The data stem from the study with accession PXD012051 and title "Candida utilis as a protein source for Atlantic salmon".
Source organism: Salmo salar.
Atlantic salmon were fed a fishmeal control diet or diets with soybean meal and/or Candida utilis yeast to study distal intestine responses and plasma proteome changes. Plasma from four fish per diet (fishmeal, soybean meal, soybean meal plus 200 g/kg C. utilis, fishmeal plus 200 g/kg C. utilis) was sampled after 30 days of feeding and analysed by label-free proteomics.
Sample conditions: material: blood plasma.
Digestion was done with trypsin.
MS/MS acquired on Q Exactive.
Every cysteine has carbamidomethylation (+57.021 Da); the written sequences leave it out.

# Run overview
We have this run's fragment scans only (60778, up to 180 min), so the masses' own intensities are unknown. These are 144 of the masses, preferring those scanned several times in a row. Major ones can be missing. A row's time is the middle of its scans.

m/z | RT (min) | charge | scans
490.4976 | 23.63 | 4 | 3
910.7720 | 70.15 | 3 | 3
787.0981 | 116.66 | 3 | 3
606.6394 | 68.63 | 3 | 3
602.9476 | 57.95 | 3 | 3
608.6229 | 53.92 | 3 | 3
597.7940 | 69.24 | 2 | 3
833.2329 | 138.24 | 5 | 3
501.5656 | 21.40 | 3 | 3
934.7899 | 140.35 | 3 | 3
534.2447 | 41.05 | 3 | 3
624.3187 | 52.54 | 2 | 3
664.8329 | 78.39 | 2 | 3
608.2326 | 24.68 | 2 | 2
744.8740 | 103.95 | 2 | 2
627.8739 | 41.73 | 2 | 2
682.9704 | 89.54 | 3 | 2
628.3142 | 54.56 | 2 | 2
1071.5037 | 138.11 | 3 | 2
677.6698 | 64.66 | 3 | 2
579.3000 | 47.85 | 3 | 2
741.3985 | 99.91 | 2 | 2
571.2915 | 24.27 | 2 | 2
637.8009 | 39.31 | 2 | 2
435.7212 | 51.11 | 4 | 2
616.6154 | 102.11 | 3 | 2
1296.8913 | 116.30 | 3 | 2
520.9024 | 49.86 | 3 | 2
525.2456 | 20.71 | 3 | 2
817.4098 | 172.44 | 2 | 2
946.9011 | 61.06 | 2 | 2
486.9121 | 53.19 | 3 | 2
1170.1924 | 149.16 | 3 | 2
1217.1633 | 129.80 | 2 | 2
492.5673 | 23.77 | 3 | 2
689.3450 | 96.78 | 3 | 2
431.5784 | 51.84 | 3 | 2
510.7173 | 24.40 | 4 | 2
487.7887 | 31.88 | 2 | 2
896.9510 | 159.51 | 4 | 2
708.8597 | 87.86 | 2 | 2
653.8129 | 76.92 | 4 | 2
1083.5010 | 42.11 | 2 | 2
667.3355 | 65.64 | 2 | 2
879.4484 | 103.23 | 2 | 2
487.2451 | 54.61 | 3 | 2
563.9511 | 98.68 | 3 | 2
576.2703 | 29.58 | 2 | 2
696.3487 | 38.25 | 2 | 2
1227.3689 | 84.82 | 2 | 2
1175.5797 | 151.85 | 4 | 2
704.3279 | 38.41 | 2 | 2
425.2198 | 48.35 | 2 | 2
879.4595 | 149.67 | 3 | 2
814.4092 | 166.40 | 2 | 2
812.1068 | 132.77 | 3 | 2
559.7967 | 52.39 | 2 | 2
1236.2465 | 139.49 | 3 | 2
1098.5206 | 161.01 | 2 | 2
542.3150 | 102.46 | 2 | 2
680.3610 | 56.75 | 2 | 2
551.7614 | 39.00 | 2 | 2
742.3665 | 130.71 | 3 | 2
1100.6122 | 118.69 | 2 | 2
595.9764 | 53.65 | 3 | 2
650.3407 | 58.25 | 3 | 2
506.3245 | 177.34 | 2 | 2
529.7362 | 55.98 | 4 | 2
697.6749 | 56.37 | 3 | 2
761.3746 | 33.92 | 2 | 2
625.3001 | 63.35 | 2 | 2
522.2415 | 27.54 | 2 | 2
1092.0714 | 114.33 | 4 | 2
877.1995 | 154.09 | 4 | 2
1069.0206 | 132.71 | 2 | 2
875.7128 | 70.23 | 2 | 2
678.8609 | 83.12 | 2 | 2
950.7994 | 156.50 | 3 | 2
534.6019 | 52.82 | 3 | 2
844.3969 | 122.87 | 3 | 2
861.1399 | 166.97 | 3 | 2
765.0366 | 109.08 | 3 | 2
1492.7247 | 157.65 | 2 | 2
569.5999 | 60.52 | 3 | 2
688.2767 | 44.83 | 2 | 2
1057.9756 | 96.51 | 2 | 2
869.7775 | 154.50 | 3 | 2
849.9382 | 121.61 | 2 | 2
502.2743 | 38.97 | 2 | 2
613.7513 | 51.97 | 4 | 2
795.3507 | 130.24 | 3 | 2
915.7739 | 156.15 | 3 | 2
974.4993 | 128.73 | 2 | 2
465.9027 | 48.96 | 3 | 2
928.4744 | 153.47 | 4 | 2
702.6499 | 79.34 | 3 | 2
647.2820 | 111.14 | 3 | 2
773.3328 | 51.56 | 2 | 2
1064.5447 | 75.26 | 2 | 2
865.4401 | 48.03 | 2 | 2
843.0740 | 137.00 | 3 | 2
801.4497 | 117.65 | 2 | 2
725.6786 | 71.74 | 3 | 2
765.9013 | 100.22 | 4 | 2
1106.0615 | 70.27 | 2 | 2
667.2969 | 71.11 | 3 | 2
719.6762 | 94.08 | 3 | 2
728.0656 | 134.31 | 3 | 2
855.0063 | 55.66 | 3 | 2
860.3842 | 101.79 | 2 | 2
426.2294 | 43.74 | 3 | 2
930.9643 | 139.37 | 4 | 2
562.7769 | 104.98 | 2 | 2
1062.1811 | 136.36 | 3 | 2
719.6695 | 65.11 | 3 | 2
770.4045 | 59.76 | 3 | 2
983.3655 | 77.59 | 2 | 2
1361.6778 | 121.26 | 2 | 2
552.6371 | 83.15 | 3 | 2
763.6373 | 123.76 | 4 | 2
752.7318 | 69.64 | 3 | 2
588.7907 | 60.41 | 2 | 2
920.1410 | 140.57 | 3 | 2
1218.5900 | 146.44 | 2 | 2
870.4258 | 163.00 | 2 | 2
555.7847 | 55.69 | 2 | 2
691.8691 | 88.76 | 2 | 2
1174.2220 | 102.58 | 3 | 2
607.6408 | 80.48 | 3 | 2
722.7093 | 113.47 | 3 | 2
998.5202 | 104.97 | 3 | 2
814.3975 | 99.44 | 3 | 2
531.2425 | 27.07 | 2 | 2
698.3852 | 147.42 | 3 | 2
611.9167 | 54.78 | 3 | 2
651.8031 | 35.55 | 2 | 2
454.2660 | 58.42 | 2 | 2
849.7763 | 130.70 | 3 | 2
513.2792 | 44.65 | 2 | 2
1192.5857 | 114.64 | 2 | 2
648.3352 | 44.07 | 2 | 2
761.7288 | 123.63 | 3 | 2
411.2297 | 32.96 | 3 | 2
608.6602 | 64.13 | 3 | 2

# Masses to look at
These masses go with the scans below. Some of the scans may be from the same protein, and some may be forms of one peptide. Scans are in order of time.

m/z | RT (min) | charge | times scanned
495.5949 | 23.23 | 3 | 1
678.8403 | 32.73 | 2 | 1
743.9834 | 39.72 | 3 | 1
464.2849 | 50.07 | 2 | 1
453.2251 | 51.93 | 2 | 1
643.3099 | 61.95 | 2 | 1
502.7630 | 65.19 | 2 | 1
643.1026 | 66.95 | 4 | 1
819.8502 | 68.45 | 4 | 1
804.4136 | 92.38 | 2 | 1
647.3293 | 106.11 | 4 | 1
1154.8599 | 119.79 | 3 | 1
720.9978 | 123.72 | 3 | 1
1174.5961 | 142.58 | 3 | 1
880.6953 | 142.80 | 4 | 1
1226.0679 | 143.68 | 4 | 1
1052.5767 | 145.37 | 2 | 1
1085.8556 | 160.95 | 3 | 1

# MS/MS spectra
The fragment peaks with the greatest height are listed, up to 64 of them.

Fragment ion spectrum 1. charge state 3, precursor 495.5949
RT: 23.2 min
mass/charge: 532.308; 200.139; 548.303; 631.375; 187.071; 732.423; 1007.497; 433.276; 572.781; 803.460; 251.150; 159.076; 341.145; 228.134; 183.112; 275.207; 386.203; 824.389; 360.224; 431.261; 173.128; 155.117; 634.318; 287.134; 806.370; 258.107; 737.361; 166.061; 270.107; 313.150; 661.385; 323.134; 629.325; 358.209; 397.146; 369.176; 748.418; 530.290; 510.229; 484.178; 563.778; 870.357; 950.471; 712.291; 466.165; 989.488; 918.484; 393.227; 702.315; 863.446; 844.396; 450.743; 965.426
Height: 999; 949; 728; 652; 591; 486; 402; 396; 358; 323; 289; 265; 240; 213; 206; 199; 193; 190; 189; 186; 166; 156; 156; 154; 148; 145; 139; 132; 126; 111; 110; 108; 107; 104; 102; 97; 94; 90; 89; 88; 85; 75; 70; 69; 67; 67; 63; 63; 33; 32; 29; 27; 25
Interpretation: NIIHGSDSLDSAKK
Reliability: high, 99%
Not ruled out: none
From: Nucleoside diphosphate kinase (nme1, B5DGC6)
Fragment annotation: a2 (200.139), y5 (548.303), y10 (1007.497), y4 (433.276), y11^2+ (572.781), b2 (228.134), y2 (275.207), b8 (824.389), b8-H2O (806.370), b7 (737.361), y6 (661.385), y12^2+ (629.325), int. HGSD (397.146), y7 (748.418), y5-H2O (530.290), y11-H2O^2+ (563.778), y9 (950.471), y10-H2O (989.488), y8 (863.446)
Likely also present: ADATVTANVK/2 at m/z 495.27, with b2 (187.071), b3 (258.107), y3 (360.224), y4 (431.261), y5 (532.308), y6 (631.375), y7 (732.423), y8 (803.460), y9 (918.484)

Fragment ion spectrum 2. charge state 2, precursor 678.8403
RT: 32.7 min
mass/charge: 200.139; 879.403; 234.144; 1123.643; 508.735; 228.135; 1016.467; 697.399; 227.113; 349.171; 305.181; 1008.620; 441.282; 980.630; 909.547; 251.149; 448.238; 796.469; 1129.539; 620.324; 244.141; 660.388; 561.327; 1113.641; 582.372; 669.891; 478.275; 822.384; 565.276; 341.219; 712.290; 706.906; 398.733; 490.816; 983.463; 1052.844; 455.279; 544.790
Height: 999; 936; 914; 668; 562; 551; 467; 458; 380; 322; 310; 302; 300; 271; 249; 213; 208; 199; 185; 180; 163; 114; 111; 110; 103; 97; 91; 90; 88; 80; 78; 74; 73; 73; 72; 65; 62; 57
Against scan 1, this peptide measures about 128.10 Da lighter. Recurring here: scan 1's b2. Shifted by that mass, divided by the ion's charge: that scan's y4 to 305.181 (y3 here), y7 to 620.324 (y6 here), y9 to 822.384 (y8 here), y10 to 879.403 (y9 here), y11^2+ to 508.735 (y10^2+ here).
Interpretation: NIIHGSDSLDSAK
Reliability: high, 99%
Not ruled out: none
From: Nucleoside diphosphate kinase (nme1, B5DGC6)
Fragment annotation: a2 (200.139), y9 (879.403), y10^2+ (508.735), b2 (228.135), y10 (1016.467), y3 (305.181), int. IH (251.149), y11 (1129.539), y6 (620.324), b4 (478.275), y8 (822.384), y11^2+ (565.276), b3 (341.219)
Likely also present: SRPLKDVLVDSK/2 at m/z 678.90, with y2 (234.144), b2 (244.141), y3 (349.171), y4 (448.238), y5 (561.327), b5 (582.372), y6 (660.388), b6 (697.399), b7 (796.469), b8 (909.547), b9 (1008.620), b10 (1123.643)

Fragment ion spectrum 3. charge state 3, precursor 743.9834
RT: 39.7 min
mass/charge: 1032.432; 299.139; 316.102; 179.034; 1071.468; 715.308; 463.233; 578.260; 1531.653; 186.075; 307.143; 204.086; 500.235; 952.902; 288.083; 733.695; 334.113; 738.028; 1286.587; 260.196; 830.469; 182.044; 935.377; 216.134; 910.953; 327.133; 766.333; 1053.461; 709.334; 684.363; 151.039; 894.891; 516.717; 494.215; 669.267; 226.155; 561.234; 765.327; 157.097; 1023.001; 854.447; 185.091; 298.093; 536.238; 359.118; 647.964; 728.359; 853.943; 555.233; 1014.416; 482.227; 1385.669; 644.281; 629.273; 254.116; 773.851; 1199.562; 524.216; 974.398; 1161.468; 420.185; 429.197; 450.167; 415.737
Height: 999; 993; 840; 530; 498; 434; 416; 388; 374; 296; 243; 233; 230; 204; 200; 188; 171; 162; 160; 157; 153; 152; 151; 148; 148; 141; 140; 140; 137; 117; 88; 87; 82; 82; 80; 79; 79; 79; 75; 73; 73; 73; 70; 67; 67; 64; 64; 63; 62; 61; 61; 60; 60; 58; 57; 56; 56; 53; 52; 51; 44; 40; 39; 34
Interpretation: YYDGDACVSKPCVHN[Deamidated]GVCK
Reliability: high, 98%
Not ruled out: none
From: coagulation factor Xa (f10, A0A1S3MXE9)
Fragment annotation: a2 (299.139), y9 (1071.468), y6 (715.308), y4 (463.233), y5 (578.260), y2 (307.143), int. DGD (288.083), y11 (1286.587), b2 (327.133), y16^2+ (894.891), int. PCVH (494.215), y5-NH3 (561.234), y9^2+ (536.238), int. DGDA (359.118), y12 (1385.669), y10 (1199.562)

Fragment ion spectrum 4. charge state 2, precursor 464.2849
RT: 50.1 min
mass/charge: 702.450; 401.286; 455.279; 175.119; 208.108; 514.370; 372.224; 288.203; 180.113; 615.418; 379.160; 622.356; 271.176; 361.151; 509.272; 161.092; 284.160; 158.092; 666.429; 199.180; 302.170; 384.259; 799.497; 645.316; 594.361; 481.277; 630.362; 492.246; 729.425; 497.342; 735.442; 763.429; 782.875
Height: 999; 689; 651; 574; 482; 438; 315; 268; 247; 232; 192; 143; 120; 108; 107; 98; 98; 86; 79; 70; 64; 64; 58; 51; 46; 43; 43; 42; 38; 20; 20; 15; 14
Interpretation: QPSTILLR
Reliability: high, 99%
Not ruled out: none
From: coagulation factor Xa (f10, A0A1S3MXE9)
Fragment annotation: y6 (702.450), y3 (401.286), parent-H2O^2+ (455.279), y1 (175.119), b2-H2O (208.108), y4 (514.370), y2 (288.203), y5 (615.418), b6-H2O (622.356), y2-NH3 (271.176), b5-H2O (509.272), int. STI-H2O (284.160), y1-NH3 (158.092), int. STI (302.170), y3-NH3 (384.259), y7 (799.497), y4-NH3 (497.342), b7-H2O (735.442)

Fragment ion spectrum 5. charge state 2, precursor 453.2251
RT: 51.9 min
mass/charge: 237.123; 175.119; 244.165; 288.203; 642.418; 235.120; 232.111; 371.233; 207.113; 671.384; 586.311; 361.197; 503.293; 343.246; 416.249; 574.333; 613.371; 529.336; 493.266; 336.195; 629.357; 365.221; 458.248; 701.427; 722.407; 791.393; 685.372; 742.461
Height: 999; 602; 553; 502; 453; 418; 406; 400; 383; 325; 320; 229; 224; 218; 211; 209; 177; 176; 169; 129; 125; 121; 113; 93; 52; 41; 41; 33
Interpretation: no reliable match

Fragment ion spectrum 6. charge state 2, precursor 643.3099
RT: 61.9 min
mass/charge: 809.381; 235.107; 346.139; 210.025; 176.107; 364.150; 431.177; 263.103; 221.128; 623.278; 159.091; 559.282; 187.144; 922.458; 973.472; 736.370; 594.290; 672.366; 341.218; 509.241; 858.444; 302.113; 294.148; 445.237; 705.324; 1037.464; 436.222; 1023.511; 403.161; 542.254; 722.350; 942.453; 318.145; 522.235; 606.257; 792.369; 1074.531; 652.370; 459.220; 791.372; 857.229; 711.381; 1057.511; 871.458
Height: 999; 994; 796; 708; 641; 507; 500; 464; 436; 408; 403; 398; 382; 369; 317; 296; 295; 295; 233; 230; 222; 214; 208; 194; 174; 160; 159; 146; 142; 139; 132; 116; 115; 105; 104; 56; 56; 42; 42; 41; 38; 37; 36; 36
Interpretation: DFTISQGTSMAK
Reliability: high, 99%
Not ruled out: none
From: Olfactomedin-like protein 3A (olfml3b, A0A1S3LAK8)
Fragment annotation: y8 (809.381), a2 (235.107), b3-H2O (346.139), b3 (364.150), b2 (263.103), y9 (922.458), y6 (594.290), y7-NH3 (705.324), y4 (436.222), y10 (1023.511), y7 (722.350), b4-H2O (459.220), y8-H2O (791.372)

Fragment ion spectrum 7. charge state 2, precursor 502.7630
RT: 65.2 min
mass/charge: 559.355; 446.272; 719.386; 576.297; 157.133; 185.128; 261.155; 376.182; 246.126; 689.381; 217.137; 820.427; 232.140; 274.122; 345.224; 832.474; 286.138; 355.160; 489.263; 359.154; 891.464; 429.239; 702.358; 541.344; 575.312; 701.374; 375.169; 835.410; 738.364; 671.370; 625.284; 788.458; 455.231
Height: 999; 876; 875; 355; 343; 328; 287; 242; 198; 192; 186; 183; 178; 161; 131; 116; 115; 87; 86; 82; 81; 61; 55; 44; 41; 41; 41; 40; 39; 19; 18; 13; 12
Interpretation: GDLCITLGR
Reliability: high, 99%
Not ruled out: none
From: Nucleoside diphosphate kinase (nme1, B5DGC6)
Fragment annotation: y5 (559.355), y4 (446.272), y6 (719.386), int. LC-CO (246.126), y2 (232.140), int. LC (274.122), y3 (345.224), y7 (832.474), b3 (286.138), y6-NH3 (702.358), y5-H2O (541.344), y6-H2O (701.374), int. CIT (375.169)

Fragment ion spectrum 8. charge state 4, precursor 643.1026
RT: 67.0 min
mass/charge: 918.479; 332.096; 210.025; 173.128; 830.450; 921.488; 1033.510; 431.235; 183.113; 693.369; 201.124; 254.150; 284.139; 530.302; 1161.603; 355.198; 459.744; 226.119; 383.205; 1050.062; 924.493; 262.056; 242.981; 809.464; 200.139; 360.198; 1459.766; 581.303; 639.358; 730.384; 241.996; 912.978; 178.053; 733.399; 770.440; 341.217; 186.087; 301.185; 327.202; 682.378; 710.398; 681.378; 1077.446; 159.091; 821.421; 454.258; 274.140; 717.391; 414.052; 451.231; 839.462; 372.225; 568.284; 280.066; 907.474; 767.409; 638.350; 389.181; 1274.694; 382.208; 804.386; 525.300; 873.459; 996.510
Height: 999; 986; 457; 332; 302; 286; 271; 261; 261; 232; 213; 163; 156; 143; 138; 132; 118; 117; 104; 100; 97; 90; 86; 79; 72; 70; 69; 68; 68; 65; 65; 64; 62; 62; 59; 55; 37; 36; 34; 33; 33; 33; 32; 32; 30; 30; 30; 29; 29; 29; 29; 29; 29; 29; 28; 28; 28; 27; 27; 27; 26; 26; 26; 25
Interpretation: VTATVGAKPWVANLKDPQYVAGQR
Reliability: high, 99%
Not ruled out: none
From: Beta-Ala-His dipeptidase (CNDP1, B5X118)
Fragment annotation: y8 (918.479), a2 (173.128), y16^2+ (921.488), y9 (1033.510), y4 (431.235), b2-H2O (183.113), y6 (693.369), b2 (201.124), b3-H2O (254.150), int. PW (284.139), y5 (530.302), y10 (1161.603), b4-H2O (355.198), y8^2+ (459.744), int. PQ (226.119), int. PWV (383.205), int. AK (200.139), y3 (360.198), y13 (1459.766), y10^2+ (581.303), b13-H2O^2+ (639.358), y13^2+ (730.384), y16-NH3^2+ (912.978), int. AN (186.087), W immonium (159.091), y7 (821.421), int. TAT (274.140), y8-NH3^2+ (451.231), int. PQY (389.181), y11 (1274.694)

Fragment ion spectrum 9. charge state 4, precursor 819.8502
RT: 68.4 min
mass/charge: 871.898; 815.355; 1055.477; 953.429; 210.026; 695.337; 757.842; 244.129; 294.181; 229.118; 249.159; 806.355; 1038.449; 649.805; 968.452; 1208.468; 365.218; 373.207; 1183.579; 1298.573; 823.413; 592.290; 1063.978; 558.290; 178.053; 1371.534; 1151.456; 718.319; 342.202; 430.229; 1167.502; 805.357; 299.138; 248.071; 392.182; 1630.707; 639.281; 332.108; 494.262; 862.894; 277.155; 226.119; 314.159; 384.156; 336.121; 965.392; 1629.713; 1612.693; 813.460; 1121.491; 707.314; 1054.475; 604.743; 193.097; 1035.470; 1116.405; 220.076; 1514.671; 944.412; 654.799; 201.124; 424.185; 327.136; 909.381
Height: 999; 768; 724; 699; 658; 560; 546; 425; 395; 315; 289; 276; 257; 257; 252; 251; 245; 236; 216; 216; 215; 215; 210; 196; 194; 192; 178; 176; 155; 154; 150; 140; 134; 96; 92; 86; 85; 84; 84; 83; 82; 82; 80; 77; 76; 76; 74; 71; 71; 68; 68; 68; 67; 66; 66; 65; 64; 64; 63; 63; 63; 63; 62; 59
Interpretation: KDSVQCSCADGYYLDTDDKSCLSNEAFK
Reliability: high, 99%
Not ruled out: none
From: coagulation factor Xa (f10, A0A1S3MXE9)
Fragment annotation: y15^2+ (871.898), y14^2+ (815.355), y9 (1055.477), y16^2+ (953.429), y6 (695.337), y13^2+ (757.842), b2 (244.129), y2 (294.181), int. LD (229.118), y14-H2O^2+ (806.355), y9-NH3 (1038.449), y11^2+ (649.805), y8 (968.452), b11 (1208.468), y3 (365.218), y10 (1183.579), y10^2+ (592.290), b5 (558.290), b12 (1371.534), b10 (1151.456), b6 (718.319), b4 (430.229), b7 (805.357), int. YY-CO (299.138), int. CS (248.071), int. YLD (392.182), y14 iso1 (1630.707), int. DTD (332.108), y4 (494.262), y15-H2O^2+ (862.894), y2-NH3 (277.155), b2-H2O (226.119), int. GYY (384.156), int. DGY (336.121), b8 (965.392), y14 (1629.713), y14-NH3 (1612.693), y12^2+ (707.314), y18-H2O^2+ (1054.475), b11^2+ (604.743), int. CS-CO (220.076), y13 (1514.671), int. LS (201.124), int. YY (327.136)

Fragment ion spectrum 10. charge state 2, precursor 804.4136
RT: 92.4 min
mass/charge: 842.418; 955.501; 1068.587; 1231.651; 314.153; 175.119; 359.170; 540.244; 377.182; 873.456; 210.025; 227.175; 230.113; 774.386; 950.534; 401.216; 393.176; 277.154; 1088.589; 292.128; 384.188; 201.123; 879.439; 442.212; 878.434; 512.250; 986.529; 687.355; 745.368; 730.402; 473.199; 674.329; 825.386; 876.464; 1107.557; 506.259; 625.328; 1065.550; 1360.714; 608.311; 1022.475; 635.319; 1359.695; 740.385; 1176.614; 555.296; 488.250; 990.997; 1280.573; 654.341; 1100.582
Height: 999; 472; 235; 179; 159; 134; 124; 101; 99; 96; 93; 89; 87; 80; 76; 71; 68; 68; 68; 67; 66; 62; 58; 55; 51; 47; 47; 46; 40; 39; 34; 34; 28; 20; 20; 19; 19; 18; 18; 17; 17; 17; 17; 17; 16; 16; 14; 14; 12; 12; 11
Interpretation: FTQYILPACLPER
Reliability: high, 99%
Not ruled out: none
From: coagulation factor Xa (f10, A0A1S3MXE9)
Fragment annotation: y7 (842.418), y8 (955.501), y9 (1068.587), y10 (1231.651), y1 (175.119), b3-H2O (359.170), b4 (540.244), b3 (377.182), int. IL (227.175), int. TQ (230.113), y3 (401.216), int. TQY (393.176), int. YI (277.154), int. QY (292.128), y3-NH3 (384.188), int. LPAC (442.212), a4 (512.250), y6 (745.368), y5 (674.329), y7-NH3 (825.386), int. TQYI (506.259), b5-H2O (635.319)

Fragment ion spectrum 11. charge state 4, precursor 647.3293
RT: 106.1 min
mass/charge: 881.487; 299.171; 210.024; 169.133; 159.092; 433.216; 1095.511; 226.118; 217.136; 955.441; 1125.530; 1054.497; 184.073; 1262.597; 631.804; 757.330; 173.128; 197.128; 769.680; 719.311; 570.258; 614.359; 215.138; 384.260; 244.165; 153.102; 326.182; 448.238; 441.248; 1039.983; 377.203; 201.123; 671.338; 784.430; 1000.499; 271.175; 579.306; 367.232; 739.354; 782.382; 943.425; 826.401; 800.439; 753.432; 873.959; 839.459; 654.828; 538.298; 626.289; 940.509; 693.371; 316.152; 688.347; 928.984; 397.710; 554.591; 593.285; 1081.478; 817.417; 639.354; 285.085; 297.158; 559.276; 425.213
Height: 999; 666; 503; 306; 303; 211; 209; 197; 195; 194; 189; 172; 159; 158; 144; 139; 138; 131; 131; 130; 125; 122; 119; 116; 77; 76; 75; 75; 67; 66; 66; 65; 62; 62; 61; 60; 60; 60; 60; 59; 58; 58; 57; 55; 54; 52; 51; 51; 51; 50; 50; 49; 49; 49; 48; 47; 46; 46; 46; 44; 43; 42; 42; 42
Interpretation: GATDNKGPVLAWLHAVESYQATEK selected as M+1
Reliability: fairly high, 90%
Not ruled out: none
From: Beta-Ala-His dipeptidase (CNDP1, B5X118)
Fragment annotation: W immonium (159.092), y8 (955.441), y10 (1125.530), y9 (1054.497), y11 (1262.597), y11^2+ (631.804), b6-NH3 (570.258), y4 (448.238), y3 (377.203), int. GPVL (367.232), y6 (739.354), y7 (826.401), b7-H2O (626.289), int. VES (316.152), y12^2+ (688.347), y5-NH3 (559.276)

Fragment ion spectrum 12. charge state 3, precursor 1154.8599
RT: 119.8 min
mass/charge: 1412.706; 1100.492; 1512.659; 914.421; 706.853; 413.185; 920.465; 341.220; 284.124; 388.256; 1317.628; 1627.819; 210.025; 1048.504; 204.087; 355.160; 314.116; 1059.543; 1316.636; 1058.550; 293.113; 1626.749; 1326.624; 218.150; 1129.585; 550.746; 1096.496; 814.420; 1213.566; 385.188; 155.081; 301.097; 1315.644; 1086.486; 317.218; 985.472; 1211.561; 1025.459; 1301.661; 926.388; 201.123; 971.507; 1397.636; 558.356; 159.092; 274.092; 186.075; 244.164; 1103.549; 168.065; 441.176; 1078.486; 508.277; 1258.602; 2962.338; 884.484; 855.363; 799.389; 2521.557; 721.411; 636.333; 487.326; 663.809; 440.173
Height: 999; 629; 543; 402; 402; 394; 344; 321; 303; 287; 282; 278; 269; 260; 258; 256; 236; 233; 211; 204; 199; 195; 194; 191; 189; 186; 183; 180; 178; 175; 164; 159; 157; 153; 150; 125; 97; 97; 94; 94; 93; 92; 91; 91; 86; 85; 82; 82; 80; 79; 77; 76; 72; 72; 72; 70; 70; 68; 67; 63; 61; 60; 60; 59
Interpretation: VTGEDGSEGFSDLFQENSMLQRENDTLRMR selected as M+1
Reliability: very low, 35%
Not ruled out: none
Fragment annotation: y21^2+ (1315.644), y10-NH3 (1301.661), b2 (201.123)

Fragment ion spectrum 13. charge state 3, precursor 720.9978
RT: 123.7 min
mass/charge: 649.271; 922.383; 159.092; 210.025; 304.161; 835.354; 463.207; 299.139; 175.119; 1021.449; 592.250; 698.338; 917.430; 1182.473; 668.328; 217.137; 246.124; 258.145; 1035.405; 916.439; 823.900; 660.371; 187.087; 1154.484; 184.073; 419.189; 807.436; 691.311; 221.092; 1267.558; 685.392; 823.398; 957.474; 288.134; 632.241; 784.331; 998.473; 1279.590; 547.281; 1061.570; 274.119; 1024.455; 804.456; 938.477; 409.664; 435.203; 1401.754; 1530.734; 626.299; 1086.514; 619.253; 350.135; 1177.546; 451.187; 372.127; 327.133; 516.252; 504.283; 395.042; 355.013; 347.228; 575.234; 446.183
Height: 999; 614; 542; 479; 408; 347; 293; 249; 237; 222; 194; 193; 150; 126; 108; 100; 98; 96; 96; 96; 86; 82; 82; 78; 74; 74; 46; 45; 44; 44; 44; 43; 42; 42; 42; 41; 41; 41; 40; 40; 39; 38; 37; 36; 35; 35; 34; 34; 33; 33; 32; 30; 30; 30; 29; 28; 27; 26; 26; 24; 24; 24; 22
Interpretation: YGETWFVTGVVSWGEGCAR
Reliability: high, 99%
Not ruled out: none
From: coagulation factor Xa (f10, A0A1S3MXE9)
Fragment annotation: y6 (649.271), y8 (922.383), W immonium (159.092), y7 (835.354), y4 (463.207), y1 (175.119), y9 (1021.449), y5 (592.250), int. SW-CO (246.124), int. VTG (258.145), b2 (221.092), int. TW (288.134), y6-NH3 (632.241), b6 (784.331), int. SW (274.119), y7-NH3^2+ (409.664), int. TWF (435.203), b5-H2O (619.253), b3 (350.135), y11 (1177.546), b4 (451.187), y4-NH3 (446.183)

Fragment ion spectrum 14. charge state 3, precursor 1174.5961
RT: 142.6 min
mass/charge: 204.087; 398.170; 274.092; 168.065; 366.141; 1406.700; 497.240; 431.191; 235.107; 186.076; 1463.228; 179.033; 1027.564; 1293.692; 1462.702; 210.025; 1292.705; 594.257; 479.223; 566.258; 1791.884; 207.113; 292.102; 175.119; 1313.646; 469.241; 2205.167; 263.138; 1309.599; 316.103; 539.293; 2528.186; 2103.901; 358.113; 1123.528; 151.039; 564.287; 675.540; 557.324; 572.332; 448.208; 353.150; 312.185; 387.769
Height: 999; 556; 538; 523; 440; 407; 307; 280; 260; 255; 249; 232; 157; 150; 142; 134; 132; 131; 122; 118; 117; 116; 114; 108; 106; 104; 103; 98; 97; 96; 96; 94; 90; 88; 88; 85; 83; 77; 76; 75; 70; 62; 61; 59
Interpretation: SFYVVLGEFDTEVKDGQ[Deamidated]EAIHQVEQVFIHR selected as M+1
Reliability: medium, 80%
Not ruled out: SFYVVLGEFDTEVKDGQEAIHQ[Deamidated]VEQVFIHR selected as M+1, very low, 5%
From: coagulation factor Xa (f10, A0A1S3MXE9)
Fragment annotation for the first candidate: b3 (398.170), y24^2+ (1406.700), b4 (497.240), b2 (235.107), y25^2+ (1463.228), y8 (1027.564), y10 (1292.705), b4-H2O (479.223), y15 (1791.884), a2 (207.113), y1 (175.119), y22^2+ (1313.646), a4 (469.241), y4 (572.332)

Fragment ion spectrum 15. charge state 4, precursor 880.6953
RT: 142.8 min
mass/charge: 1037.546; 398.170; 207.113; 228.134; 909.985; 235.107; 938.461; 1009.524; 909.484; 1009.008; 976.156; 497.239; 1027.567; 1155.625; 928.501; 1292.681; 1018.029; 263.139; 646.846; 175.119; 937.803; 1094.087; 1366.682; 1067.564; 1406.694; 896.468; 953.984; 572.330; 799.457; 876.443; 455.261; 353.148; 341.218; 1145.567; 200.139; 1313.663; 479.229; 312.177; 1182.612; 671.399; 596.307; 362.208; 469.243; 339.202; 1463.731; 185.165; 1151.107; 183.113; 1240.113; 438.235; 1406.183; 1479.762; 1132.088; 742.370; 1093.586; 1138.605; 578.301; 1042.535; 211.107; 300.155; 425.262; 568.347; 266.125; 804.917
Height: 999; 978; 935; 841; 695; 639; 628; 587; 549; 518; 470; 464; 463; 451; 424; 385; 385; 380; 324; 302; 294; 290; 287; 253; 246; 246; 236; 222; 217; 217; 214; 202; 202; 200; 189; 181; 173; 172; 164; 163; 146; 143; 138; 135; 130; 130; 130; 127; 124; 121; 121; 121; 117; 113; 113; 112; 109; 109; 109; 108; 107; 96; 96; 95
Interpretation: SFYVVLGEFDTEVKDGQEAIHQVEQVFIHR
Reliability: high, 99%
Not ruled out: none
From: coagulation factor Xa (f10, A0A1S3MXE9)
Fragment annotation: b3 (398.170), a2 (207.113), int. QV (228.134), b2 (235.107), y17-NH3^2+ (1009.008), b4 (497.239), y8 (1027.567), y9 (1155.625), y7 (928.501), y10 (1292.681), int. YV (263.139), y10^2+ (646.846), y1 (175.119), y24^2+ iso1 (1406.694), y4 (572.330), y6 (799.457), parent-NH3^4+ (876.443), int. QV-CO (200.139), b4-H2O (479.229), y2 (312.177), y5 (671.399), b5 (596.307), int. YVV (362.208), a4 (469.243), y24^2+ (1406.183), y9-NH3 (1138.605), b5-H2O (578.301), int. LGE (300.155), y3 (425.262), int. HQ (266.125)

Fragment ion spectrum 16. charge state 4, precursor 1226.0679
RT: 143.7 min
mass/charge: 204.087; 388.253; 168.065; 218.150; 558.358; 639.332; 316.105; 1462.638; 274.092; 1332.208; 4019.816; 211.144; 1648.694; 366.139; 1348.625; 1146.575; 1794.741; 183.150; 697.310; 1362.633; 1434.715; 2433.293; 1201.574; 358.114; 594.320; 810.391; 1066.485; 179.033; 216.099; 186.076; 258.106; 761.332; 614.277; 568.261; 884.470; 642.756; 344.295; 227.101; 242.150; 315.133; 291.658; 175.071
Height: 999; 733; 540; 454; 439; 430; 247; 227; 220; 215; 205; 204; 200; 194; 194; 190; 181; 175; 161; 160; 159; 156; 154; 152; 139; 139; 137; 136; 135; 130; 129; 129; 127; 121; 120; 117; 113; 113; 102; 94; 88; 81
Interpretation: unknown

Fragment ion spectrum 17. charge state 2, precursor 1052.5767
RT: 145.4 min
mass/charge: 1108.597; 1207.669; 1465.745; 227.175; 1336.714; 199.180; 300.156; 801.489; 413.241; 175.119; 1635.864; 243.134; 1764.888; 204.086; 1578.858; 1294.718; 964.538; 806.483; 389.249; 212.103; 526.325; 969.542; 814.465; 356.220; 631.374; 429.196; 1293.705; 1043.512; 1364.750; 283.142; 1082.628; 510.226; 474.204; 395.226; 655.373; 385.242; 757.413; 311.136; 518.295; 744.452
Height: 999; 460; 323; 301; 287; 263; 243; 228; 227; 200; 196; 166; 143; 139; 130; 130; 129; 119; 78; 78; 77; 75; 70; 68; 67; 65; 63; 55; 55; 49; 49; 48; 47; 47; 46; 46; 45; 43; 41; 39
Interpretation: LIIEGLEEVGSYGLLELTR
Reliability: high, 99%
Not ruled out: none
From: Beta-Ala-His dipeptidase (CNDP1, B5X118)
Fragment annotation: y10 (1108.597), y11 (1207.669), y13 (1465.745), b2 (227.175), y12 (1336.714), a2 (199.180), int. IEG (300.156), y7 (801.489), int. IIEG (413.241), y1 (175.119), y15 (1635.864), int. IE (243.134), y16 (1764.888), y14 (1578.858), y8 (964.538), y3 (389.249), b5 (526.325), int. IIE (356.220), y5 (631.374), int. EGLE (429.196), y4 (518.295), y6 (744.452)

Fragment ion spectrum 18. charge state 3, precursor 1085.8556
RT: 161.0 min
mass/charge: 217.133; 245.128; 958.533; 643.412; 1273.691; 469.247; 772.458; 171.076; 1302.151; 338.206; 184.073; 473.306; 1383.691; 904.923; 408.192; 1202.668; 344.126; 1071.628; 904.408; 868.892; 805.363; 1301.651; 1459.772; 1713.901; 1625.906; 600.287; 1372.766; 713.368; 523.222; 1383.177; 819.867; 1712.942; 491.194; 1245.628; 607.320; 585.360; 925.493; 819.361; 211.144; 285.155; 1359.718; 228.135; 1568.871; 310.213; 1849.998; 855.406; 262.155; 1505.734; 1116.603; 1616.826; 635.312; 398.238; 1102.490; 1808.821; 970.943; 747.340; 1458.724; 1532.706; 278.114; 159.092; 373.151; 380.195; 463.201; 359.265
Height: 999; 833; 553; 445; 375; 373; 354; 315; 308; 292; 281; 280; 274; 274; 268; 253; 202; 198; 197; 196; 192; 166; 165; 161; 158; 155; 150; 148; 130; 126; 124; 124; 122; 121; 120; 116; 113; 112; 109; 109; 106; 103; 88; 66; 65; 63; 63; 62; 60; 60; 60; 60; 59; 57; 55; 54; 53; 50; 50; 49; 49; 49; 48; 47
Interpretation: DMPFYGGLCSFMHSGPVVAMIWEGLNIVK
Reliability: high, 99%
Not ruled out: none
From: Nucleoside diphosphate kinase (nme1, B5DGC6)
Fragment annotation: y8 (958.533), y6 (643.412), y11 (1273.691), y7 (772.458), y24^2+ iso1 (1302.151), y4 (473.306), int. PFY (408.192), y10 (1202.668), b3 (344.126), y9 (1071.628), y24^2+ (1301.651), y15 (1625.906), y12 (1372.766), y25^2+ (1383.177), y16 (1712.942), b4 (491.194), y17^2+ (925.493), int. GLN (285.155), int. GGL (228.135), y14 (1568.871), y17 (1849.998), int. GLNI (398.238), int. YGG (278.114), W immonium (159.092), int. WEG (373.151), a4 (463.201), y3 (359.265)

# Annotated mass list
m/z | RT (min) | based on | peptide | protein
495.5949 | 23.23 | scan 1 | NIIHGSDSLDSAKK | nme1
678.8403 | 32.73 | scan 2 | NIIHGSDSLDSAK | nme1
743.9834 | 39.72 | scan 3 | YYDGDACVSKPCVHN[Deamidated]GVCK | f10
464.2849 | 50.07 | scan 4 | QPSTILLR | f10
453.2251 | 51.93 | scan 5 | unknown | -
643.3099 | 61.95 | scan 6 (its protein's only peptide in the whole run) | DFTISQGTSMAK | olfml3b (rests on one peptide)
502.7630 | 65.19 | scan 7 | GDLCITLGR | nme1
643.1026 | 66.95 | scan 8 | VTATVGAKPWVANLKDPQYVAGQR | CNDP1
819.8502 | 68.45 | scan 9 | KDSVQCSCADGYYLDTDDKSCLSNEAFK | f10
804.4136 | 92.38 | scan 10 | FTQYILPACLPER | f10
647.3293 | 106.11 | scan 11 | GATDNKGPVLAWLHAVESYQATEK selected as M+1 | CNDP1
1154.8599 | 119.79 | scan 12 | VTGEDGSEGFSDLFQENSMLQRENDTLRMR selected as M+1 (only a guess) | -
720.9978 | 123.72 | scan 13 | YGETWFVTGVVSWGEGCAR | f10
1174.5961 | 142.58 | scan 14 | SFYVVLGEFDTEVKDGQ[Deamidated]EAIHQVEQVFIHR selected as M+1 (uncertain) | f10
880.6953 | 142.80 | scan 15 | SFYVVLGEFDTEVKDGQEAIHQVEQVFIHR | f10
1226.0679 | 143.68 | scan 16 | unknown | -
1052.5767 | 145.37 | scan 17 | LIIEGLEEVGSYGLLELTR | CNDP1
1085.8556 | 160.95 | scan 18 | DMPFYGGLCSFMHSGPVVAMIWEGLNIVK | nme1

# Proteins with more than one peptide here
- Scans 1, 2, 7 and 18: 4 peptides of Nucleoside diphosphate kinase (nme1, B5DGC6). These scans cover residues 57-85 and 106-128 of its 152 residues.
- Scans 3, 4, 9, 10, 13, 14 and 15: 6 peptides of coagulation factor Xa (f10, A0A1S3MXE9). These scans cover residues 81-99, 141-168, 285-314, 336-348, 374-381 and 429-447 of its 493 residues.
- Scans 8, 11 and 17: 3 peptides of Beta-Ala-His dipeptidase (CNDP1, B5X118). These scans cover residues 127-150, 158-176 and 373-396 of its 471 residues.